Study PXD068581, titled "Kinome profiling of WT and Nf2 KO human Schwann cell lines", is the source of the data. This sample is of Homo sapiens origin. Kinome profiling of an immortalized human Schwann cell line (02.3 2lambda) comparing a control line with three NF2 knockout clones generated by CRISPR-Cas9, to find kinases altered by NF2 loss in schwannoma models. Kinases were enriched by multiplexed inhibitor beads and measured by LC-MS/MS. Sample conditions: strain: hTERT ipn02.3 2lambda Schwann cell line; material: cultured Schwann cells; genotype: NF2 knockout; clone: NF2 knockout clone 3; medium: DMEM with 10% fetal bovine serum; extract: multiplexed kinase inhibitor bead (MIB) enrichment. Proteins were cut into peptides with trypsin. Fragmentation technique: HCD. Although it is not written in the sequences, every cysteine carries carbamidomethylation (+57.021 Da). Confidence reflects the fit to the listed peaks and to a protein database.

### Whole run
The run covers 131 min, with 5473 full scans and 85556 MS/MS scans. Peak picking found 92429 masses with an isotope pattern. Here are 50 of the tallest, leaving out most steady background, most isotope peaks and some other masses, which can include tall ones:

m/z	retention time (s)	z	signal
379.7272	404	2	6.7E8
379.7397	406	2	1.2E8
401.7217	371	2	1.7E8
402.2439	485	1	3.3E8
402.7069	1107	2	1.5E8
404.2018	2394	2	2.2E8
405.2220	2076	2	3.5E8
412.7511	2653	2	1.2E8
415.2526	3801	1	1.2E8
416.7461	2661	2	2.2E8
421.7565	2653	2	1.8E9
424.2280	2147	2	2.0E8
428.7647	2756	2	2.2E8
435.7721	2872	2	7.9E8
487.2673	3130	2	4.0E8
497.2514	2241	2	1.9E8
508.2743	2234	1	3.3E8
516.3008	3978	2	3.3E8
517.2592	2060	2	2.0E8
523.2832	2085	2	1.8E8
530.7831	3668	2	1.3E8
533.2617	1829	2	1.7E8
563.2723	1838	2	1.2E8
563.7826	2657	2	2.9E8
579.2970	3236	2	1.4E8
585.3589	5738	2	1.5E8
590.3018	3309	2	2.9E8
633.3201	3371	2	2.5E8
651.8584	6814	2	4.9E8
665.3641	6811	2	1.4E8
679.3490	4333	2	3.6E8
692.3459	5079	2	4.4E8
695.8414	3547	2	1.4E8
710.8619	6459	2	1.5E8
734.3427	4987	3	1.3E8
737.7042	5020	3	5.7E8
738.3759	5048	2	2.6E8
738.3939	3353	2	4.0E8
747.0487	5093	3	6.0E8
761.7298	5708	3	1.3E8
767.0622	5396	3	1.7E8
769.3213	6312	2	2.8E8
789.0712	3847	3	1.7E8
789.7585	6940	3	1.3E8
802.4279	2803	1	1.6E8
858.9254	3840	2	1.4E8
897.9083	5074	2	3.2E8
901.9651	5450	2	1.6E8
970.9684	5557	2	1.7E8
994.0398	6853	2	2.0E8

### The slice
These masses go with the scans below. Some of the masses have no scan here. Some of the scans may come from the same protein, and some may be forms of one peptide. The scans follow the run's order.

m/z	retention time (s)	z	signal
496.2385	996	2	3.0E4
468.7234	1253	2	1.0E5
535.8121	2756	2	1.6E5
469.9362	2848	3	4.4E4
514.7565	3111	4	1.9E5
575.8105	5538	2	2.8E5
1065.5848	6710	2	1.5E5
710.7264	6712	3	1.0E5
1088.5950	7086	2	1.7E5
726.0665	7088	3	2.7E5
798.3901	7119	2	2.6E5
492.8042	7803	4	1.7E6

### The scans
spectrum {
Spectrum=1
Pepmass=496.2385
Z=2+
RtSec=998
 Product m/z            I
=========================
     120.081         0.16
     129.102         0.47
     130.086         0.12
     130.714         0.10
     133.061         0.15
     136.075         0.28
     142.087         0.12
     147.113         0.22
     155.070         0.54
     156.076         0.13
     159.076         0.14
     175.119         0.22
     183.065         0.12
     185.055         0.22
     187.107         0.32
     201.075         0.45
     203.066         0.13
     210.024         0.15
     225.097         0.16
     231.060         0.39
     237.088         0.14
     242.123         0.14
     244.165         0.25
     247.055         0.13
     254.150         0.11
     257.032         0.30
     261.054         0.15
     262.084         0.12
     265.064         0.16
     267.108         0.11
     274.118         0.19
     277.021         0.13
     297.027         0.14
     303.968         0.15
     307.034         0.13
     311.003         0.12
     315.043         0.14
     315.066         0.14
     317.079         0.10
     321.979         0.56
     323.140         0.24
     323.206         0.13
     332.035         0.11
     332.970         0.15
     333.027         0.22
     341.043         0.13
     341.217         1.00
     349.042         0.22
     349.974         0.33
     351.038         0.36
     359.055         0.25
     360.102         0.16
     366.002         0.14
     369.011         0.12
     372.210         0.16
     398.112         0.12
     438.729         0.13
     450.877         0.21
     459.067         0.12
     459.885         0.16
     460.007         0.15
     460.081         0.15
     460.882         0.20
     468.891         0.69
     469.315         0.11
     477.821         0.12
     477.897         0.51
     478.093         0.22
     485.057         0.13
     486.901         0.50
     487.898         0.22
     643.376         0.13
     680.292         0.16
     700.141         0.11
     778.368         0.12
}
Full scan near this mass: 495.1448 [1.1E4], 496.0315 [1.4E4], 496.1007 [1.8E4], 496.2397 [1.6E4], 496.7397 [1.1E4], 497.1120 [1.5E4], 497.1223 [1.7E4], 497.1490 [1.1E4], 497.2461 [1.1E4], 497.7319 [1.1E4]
Peak labels: 147.113 = y1 +K, 244.165 = y2 +P, 341.217 = y3 +P, 469.315 = y4 +K, 438.729 = y7^2 +DEY, 231.060 = b2 +DD, 360.102 = b3 +E, 129.102 = y1-H2O, 130.086 = y1-NH3, 323.206 = y3-H2O, 372.210 = y6-H2O^2, 203.066 = a2, 136.075 = imm(Y)
Call: DDEYKPPK
Confidence in the match: very strong, 99%
Protein: Zinc transporter 7 (SLC30A7, Q8NEW0)

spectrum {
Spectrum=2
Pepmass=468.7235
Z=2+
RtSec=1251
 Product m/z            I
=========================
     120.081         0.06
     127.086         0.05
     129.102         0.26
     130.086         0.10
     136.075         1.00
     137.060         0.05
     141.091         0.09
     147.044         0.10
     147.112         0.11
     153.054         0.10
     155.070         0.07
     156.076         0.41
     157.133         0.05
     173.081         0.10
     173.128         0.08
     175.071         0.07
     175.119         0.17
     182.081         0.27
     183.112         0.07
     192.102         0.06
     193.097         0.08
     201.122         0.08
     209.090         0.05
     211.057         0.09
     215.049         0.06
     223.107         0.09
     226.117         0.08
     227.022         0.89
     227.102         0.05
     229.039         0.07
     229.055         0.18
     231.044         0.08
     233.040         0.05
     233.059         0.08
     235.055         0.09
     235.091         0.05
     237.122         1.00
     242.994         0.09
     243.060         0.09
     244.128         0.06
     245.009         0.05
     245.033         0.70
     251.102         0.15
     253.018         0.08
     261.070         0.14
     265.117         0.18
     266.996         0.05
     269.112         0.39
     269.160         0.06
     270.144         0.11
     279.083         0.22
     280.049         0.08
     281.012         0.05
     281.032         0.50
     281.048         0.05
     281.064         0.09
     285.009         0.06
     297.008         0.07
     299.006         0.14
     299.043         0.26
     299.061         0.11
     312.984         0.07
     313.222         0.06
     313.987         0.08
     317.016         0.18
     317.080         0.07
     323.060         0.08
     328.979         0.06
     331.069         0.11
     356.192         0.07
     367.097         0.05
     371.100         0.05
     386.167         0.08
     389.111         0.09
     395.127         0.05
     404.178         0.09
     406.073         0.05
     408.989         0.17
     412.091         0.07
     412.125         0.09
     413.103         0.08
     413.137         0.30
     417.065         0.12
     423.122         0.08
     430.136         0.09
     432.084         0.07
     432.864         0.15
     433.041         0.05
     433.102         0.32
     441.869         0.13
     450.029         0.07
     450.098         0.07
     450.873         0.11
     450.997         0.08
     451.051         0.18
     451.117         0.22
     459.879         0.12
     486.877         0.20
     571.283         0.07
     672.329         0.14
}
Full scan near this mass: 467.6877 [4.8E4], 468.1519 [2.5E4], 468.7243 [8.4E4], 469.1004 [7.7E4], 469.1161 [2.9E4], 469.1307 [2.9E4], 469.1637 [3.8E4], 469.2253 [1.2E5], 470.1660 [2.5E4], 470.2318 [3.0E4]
Peak labels: 156.076 = y1 +H, 269.160 = y2 +I, 356.192 = y3 +S, 571.283 = y5 +SQ, 672.329 = y6 +T, 265.117 = b2 +TY, 237.122 = a2, 404.178 = int. TSQS, 136.075 = imm(Y)
Call: TYTSQSIH
Confidence in the match: weak, 55%
Protein: Conserved oligomeric Golgi complex subunit 5 (COG5, Q9UP83), if the peptide is right

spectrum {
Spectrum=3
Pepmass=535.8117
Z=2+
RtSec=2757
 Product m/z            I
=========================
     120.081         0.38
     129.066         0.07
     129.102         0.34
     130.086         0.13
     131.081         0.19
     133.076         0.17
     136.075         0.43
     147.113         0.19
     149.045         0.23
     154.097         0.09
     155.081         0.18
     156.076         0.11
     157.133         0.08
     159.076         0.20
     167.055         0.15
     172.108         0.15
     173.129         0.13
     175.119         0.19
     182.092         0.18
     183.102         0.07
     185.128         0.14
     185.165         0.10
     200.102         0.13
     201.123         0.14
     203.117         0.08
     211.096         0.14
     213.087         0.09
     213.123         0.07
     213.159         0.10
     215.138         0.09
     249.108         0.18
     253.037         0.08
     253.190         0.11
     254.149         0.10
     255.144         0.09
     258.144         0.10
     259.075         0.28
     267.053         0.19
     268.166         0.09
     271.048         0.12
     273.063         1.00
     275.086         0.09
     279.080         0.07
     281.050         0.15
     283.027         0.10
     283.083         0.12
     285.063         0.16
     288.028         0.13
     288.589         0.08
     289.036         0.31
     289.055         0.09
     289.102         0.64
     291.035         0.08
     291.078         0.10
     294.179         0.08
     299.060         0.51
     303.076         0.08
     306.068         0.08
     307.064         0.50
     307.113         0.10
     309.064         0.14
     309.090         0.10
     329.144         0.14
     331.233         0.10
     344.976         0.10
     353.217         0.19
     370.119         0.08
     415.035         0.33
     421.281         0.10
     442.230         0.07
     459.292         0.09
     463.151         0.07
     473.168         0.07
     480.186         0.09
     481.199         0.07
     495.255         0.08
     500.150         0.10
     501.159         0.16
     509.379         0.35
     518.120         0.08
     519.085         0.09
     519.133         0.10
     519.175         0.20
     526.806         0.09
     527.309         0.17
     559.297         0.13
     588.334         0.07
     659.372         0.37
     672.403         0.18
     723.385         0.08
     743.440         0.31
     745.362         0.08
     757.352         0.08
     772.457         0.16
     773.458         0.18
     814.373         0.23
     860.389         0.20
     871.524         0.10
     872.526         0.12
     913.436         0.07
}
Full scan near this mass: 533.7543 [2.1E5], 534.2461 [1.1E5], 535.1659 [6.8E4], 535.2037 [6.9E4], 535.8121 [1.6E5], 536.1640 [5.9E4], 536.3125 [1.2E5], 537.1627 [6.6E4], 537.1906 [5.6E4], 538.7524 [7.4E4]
Peak labels: 147.113 = y1 +K, 331.233 = y3 +LA, 459.292 = y4 +Q, 588.334 = y5 +E, 659.372 = y6 +A, 772.457 = y7 +I, 871.524 = y8 +V, 200.102 = b2 +QA, 129.102 = y1-H2O, 130.086 = y1-NH3, 201.123 = y2-NH3, 182.092 = b2-H2O, 172.108 = a2, 526.806 = prec-H2O^2
Call: QAVIAEQLAK
Confidence in the match: strong, 90%
Protein: Conserved oligomeric Golgi complex subunit 5 (COG5, Q9UP83)

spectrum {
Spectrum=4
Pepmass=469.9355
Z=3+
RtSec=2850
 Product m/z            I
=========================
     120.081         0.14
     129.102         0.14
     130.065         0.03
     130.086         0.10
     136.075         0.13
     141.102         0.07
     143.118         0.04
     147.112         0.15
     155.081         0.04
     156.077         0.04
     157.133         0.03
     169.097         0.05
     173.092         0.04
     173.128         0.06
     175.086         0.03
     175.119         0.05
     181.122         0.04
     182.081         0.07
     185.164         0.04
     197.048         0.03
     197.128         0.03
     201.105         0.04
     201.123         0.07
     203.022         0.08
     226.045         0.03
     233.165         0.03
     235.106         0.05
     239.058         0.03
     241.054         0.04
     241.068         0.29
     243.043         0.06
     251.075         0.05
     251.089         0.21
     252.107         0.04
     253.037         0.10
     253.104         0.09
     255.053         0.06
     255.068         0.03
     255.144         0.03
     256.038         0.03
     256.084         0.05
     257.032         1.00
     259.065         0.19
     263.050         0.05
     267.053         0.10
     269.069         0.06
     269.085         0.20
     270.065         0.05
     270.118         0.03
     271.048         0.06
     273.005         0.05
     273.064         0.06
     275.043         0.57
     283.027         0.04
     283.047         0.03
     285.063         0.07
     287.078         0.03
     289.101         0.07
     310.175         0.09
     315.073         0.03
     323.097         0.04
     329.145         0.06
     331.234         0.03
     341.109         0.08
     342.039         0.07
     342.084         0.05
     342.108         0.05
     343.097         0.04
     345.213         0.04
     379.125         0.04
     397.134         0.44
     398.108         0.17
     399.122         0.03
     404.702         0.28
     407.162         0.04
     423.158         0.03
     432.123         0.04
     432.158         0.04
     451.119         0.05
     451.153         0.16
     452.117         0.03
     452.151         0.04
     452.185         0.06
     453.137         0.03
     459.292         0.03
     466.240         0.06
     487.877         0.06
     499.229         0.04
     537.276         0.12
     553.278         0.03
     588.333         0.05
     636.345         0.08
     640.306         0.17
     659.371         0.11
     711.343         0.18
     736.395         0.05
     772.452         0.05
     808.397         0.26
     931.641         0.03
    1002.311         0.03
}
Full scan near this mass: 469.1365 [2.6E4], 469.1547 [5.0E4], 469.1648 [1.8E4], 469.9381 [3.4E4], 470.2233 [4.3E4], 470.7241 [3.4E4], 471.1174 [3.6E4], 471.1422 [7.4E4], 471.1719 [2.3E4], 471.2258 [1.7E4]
Relative to scan 3, this peptide measures about 337.18 Da heavier. Recurring here: scan 3's y1, y3, y4, y5, y6 and y7. Moved by the same mass: scan 3's b2 to 537.276 (b5 here).
Peak labels: 147.112 = y1 +K, 331.234 = y3 +LA, 459.292 = y4 +Q, 588.333 = y5 +E, 659.371 = y6 +A, 772.452 = y7 +I, 201.123 = b2 +SI, 466.240 = b4 +HQ, 537.276 = b5 +A, 636.345 = b6 +V, 129.102 = y1-H2O, 130.086 = y1-NH3, 173.128 = a2
Call: SIHQAVIAEQLAK
Confidence in the match: strong, 90%
Protein: Conserved oligomeric Golgi complex subunit 5 (COG5, Q9UP83)

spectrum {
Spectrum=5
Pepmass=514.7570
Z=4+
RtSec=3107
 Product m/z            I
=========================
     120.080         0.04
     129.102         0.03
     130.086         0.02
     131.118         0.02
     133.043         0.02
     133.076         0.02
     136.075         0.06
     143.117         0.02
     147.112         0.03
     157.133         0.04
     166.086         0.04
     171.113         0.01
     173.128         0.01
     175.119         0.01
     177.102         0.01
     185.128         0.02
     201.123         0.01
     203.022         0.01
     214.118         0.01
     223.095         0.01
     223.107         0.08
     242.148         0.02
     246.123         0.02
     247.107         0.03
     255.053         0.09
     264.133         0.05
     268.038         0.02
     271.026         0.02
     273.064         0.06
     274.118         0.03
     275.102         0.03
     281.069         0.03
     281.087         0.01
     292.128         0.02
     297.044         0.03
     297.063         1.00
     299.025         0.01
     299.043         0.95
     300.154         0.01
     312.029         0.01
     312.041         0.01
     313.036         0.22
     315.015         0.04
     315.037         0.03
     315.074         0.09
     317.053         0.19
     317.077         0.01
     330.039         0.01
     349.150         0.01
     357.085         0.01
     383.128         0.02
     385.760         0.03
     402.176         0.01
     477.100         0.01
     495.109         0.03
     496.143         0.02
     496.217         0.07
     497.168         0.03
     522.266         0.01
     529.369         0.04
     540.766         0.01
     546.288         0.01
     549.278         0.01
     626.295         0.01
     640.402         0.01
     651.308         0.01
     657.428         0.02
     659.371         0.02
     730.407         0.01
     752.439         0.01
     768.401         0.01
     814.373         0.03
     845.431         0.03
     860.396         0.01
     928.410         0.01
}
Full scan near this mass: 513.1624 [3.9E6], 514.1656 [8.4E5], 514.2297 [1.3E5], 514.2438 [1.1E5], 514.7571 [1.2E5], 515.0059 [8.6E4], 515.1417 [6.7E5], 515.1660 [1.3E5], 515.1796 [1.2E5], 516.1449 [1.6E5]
Peak labels: 147.112 = y1 +K, 752.439 = y6, 549.278 = y9^2 +CGQ, 626.295 = b5, 860.396 = b7 +YA, 129.102 = y1-H2O, 130.086 = y1-NH3, 540.766 = y9-NH3^2, 133.043 = imm(C(cam)), 136.075 = imm(Y)
Call: LM[+15.9949]DHIYAVCGQVQHLQK
Confidence in the match: strong, 90%
Protein: Conserved oligomeric Golgi complex subunit 5 (COG5, Q9UP83)

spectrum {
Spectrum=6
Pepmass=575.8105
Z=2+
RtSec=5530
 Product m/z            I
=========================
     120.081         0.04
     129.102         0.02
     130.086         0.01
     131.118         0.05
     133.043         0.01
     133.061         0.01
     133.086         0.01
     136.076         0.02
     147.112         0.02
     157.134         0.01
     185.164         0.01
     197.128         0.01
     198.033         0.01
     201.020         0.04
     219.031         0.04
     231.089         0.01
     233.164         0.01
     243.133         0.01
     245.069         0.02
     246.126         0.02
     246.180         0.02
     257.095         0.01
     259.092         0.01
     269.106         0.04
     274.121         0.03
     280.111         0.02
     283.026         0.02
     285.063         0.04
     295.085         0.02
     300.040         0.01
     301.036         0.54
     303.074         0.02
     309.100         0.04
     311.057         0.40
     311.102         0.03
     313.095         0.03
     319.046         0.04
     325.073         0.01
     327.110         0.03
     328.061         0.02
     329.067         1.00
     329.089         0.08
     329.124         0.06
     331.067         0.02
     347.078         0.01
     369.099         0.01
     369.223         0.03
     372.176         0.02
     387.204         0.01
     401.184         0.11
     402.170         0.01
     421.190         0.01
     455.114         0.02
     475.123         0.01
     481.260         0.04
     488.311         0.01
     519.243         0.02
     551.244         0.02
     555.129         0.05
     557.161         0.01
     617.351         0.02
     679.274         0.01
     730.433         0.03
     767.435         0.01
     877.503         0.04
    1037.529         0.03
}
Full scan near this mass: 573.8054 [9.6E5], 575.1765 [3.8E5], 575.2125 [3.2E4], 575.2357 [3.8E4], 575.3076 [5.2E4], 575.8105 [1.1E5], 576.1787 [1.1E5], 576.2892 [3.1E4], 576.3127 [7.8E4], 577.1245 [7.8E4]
Peak labels: 147.112 = y1 +K, 246.180 = y2 +V, 488.311 = y4 +EI, 617.351 = y5 +E, 730.433 = y6 +I, 877.503 = y7 +F, 1037.529 = y8 +C, 274.121 = b2 +IC, 421.190 = b3 +F, 129.102 = y1-H2O, 130.086 = y1-NH3, 246.126 = a2, 120.081 = imm(F), 133.043 = imm(C(cam))
Call: ICFIEEIVK
Confidence in the match: strong, 90%
Protein: Conserved oligomeric Golgi complex subunit 5 (COG5, Q9UP83)

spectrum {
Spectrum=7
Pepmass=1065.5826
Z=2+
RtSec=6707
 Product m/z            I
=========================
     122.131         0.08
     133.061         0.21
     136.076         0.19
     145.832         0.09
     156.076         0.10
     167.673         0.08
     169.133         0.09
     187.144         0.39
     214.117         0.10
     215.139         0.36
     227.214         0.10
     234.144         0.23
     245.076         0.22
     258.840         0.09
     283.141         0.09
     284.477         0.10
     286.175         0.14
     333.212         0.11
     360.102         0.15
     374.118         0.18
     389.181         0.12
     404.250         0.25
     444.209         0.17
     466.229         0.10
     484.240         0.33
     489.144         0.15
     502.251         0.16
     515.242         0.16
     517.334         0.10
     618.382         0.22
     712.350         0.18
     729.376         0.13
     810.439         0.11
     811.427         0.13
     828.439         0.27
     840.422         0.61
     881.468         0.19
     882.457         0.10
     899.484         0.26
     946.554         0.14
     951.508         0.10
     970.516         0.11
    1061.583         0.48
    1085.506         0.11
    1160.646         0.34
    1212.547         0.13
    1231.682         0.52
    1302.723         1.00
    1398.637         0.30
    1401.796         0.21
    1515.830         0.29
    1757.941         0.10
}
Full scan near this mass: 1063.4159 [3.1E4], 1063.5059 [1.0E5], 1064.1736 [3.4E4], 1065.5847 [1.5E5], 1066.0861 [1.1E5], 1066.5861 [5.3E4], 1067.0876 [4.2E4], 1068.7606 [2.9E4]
Peak labels: 234.144 = y2 +SK, 333.212 = y3 +V, 404.250 = y4 +A, 517.334 = y5 +L, 618.382 = y6 +T, 946.554 = y9 +TNL, 1061.583 = y10 +D, 1160.646 = y11 +V, 1231.682 = y12 +A, 1302.723 = y13 +A, 1401.796 = y14 +V, 1515.830 = y15 +N, 1757.941 = y17 +EL, 215.139 = b2 +TI, 286.175 = b3 +A, 502.251 = b5 +SE, 729.376 = b7 +LN, 828.439 = b8 +V, 899.484 = b9 +A, 970.516 = b10 +A, 484.240 = b5-H2O, 712.350 = b7-NH3, 810.439 = b8-H2O, 811.427 = b8-NH3, 881.468 = b9-H2O, 882.457 = b9-NH3, 187.144 = a2, 214.117 = int. NV, 444.209 = int. SELN
Call: TIASELNVAAVDTNLTLAVSK
Confidence in the match: very strong, 99%
Protein: Conserved oligomeric Golgi complex subunit 5 (COG5, Q9UP83)

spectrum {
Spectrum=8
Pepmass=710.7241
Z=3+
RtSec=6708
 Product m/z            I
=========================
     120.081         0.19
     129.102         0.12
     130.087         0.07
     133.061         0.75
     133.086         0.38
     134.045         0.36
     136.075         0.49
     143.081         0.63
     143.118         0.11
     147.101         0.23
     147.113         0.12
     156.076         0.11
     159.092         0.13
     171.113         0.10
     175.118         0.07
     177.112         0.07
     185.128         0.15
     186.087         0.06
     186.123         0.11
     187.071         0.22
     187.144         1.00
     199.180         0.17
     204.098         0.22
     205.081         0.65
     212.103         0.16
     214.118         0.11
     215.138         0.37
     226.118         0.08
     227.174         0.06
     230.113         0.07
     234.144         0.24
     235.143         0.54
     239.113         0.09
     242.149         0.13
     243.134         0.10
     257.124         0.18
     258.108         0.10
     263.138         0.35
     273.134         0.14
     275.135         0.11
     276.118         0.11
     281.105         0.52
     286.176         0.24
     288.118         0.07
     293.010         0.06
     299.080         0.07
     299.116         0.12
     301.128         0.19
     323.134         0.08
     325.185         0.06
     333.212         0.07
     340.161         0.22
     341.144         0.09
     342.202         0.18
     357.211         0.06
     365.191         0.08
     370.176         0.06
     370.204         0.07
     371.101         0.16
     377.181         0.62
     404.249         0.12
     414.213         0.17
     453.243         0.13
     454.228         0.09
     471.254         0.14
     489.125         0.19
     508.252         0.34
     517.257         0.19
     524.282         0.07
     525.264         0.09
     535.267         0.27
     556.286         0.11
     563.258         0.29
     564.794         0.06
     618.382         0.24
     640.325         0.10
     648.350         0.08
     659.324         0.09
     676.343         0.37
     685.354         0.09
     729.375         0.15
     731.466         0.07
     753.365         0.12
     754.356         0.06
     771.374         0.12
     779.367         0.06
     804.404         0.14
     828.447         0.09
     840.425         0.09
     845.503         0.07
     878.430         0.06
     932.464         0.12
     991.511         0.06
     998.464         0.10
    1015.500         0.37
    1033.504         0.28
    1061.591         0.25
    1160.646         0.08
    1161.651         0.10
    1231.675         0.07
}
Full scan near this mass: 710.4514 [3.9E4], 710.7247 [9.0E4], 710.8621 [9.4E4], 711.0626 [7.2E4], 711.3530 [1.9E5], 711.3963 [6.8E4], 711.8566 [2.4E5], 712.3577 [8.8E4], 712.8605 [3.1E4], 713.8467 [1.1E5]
The same neutral mass as scan 7, in a different charge state and at about the same time. Recurring here: scan 7's b8, y2, y3, y4, y6, y10, y11 and y12.
Peak labels: 147.113 = y1 +K, 234.144 = y2 +S, 333.212 = y3 +V, 404.249 = y4 +A, 618.382 = y6 +TL, 731.466 = y7 +L, 845.503 = y8 +N, 1061.591 = y10 +DT, 1160.646 = y11 +V, 1231.675 = y12 +A, 215.138 = b2 +TI, 286.176 = b3 +A, 729.375 = b7, 828.447 = b8 +V, 129.102 = y1-H2O, 130.087 = y1-NH3, 187.144 = a2, 1161.651 = y11+i
Call: TIASELNVAAVDTNLTLAVSK
Confidence in the match: very strong, 99%
Protein: Conserved oligomeric Golgi complex subunit 5 (COG5, Q9UP83)

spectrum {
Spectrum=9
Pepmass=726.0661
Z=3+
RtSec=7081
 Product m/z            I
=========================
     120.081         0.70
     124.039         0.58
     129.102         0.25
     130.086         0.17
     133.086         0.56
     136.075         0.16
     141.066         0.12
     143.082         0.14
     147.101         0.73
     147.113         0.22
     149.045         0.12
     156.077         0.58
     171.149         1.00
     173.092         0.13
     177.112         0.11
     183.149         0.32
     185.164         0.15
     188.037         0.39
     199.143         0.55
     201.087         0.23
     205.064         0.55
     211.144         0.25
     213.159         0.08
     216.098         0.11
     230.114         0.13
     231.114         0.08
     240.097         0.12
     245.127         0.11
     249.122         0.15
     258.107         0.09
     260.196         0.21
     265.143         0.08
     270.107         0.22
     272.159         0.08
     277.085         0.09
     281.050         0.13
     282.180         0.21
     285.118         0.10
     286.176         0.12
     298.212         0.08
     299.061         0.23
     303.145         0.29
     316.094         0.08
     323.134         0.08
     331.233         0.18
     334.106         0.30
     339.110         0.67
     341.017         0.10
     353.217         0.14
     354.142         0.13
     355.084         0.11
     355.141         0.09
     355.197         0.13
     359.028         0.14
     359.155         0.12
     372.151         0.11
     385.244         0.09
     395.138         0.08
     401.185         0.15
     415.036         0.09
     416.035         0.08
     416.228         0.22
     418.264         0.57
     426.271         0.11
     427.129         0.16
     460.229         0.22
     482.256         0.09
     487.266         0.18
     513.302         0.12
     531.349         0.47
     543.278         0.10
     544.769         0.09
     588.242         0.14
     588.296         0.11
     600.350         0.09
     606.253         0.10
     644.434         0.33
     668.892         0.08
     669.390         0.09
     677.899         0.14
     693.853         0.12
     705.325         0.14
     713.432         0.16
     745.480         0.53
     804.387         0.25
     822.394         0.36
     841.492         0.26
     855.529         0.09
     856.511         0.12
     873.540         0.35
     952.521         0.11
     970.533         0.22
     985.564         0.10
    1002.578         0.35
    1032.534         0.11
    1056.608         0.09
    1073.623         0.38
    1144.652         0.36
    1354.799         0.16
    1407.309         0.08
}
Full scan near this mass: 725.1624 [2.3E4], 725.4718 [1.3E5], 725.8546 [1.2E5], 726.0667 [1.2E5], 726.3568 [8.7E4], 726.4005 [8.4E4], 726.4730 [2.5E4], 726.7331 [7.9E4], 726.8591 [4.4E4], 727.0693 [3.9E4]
Peak labels: 147.113 = y1 +K, 260.196 = y2 +L, 331.233 = y3 +A, 418.264 = y4 +S, 531.349 = y5 +I, 644.434 = y6 +I, 745.480 = y7 +T, 873.540 = y8 +Q, 1002.578 = y9 +E, 1073.623 = y10 +A, 1144.652 = y11 +A, 1354.799 = y13 +PL, 677.899 = y13^2, 199.143 = b2 +VV, 286.176 = b3 +S, 588.296 = b6 +SQS, 822.394 = b8 +SF, 1032.534 = b10 +PL, 129.102 = y1-H2O, 130.086 = y1-NH3, 855.529 = y8-H2O, 856.511 = y8-NH3, 985.564 = y9-NH3, 668.892 = y13-H2O^2, 669.390 = y13-NH3^2, 355.197 = b4-H2O, 804.387 = b8-H2O, 171.149 = a2, 272.159 = int. ISA, 282.180 = int. PLA, 353.217 = int. PLAA, 359.155 = int. EQT, 385.244 = int. IISA, 482.256 = int. PLAAE, 120.081 = imm(F)
Call: VVSSQSSFPLAAEQTIISALK
Confidence in the match: very strong, 99%
Protein: Conserved oligomeric Golgi complex subunit 5 (COG5, Q9UP83)

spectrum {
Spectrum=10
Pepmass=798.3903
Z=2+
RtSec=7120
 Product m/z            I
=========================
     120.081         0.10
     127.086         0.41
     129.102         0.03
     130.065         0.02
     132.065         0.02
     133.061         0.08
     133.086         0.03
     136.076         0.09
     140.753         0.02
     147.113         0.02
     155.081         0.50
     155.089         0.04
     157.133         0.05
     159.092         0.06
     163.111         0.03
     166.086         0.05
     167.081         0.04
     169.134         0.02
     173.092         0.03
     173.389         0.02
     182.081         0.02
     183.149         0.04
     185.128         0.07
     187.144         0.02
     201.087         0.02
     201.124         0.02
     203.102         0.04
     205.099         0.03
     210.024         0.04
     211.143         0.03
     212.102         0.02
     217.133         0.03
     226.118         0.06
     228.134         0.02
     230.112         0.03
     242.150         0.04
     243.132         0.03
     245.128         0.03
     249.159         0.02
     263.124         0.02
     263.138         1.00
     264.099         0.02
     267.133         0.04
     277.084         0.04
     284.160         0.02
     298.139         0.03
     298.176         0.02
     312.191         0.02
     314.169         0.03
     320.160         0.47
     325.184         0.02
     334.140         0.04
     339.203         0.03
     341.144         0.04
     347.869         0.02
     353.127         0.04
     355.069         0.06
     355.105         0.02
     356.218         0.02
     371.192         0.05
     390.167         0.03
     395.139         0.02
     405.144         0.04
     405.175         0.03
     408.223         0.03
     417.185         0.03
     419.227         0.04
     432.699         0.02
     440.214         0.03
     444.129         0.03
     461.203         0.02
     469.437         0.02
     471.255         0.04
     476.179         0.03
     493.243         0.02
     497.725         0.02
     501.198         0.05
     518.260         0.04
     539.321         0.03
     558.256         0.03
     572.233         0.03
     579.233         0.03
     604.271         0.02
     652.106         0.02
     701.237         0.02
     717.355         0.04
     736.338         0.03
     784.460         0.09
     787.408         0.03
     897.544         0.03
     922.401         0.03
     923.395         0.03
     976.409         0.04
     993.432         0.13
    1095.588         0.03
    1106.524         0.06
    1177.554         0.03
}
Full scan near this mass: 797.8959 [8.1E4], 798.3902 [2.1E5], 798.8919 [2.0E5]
Peak labels: 166.086 = y1 +F, 263.138 = y2 +P, 320.160 = y3 +G, 419.227 = y4 +V, 185.128 = b2 +LA, 371.192 = b4 +AD, 518.260 = b5 +F, 717.355 = b7 +AQ, 993.432 = b9 +M[+15.9949]E, 1106.524 = b10 +L, 1177.554 = b11 +A, 245.128 = y2-H2O, 976.409 = b9-NH3, 157.133 = a2, 228.134 = int. AVG, 314.169 = int. ELA, 325.184 = int. AVGP, 334.140 = int. ADF, 390.167 = int. M[+15.9949]EL, 405.144 = int. QM[+15.9949]E, 405.175 = int. AADF, 461.203 = int. M[+15.9949]ELA, 476.179 = int. AQM[+15.9949]E, 120.081 = imm(F)
Call: LAADFAQM[+15.9949]ELAVGPF
Confidence in the match: very strong, 99%
Protein: Conserved oligomeric Golgi complex subunit 5 (COG5, Q9UP83)

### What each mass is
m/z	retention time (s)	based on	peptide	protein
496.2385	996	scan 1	DDEYKPPK	SLC30A7
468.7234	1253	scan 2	TYTSQSIH (uncertain)	COG5, if the peptide is right
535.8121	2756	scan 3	QAVIAEQLAK	COG5
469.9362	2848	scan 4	SIHQAVIAEQLAK	COG5
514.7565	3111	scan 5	LM[+15.9949]DHIYAVCGQVQHLQK	COG5
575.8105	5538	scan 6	ICFIEEIVK	COG5
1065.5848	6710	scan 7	TIASELNVAAVDTNLTLAVSK	COG5
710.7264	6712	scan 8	TIASELNVAAVDTNLTLAVSK	COG5
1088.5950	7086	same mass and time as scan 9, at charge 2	VVSSQSSFPLAAEQTIISALK	COG5
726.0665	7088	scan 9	VVSSQSSFPLAAEQTIISALK	COG5
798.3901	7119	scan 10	LAADFAQM[+15.9949]ELAVGPF	COG5
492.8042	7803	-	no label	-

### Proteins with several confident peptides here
- Scans 3, 4, 5, 6, 7, 8, 9 and 10: 7 peptides of Conserved oligomeric Golgi complex subunit 5 (COG5, Q9UP83). These scans cover residues 82-94, 337-353, 365-373, 520-540, 594-614 and 722-736 of its 860 residues. Scan 2 may belong here too.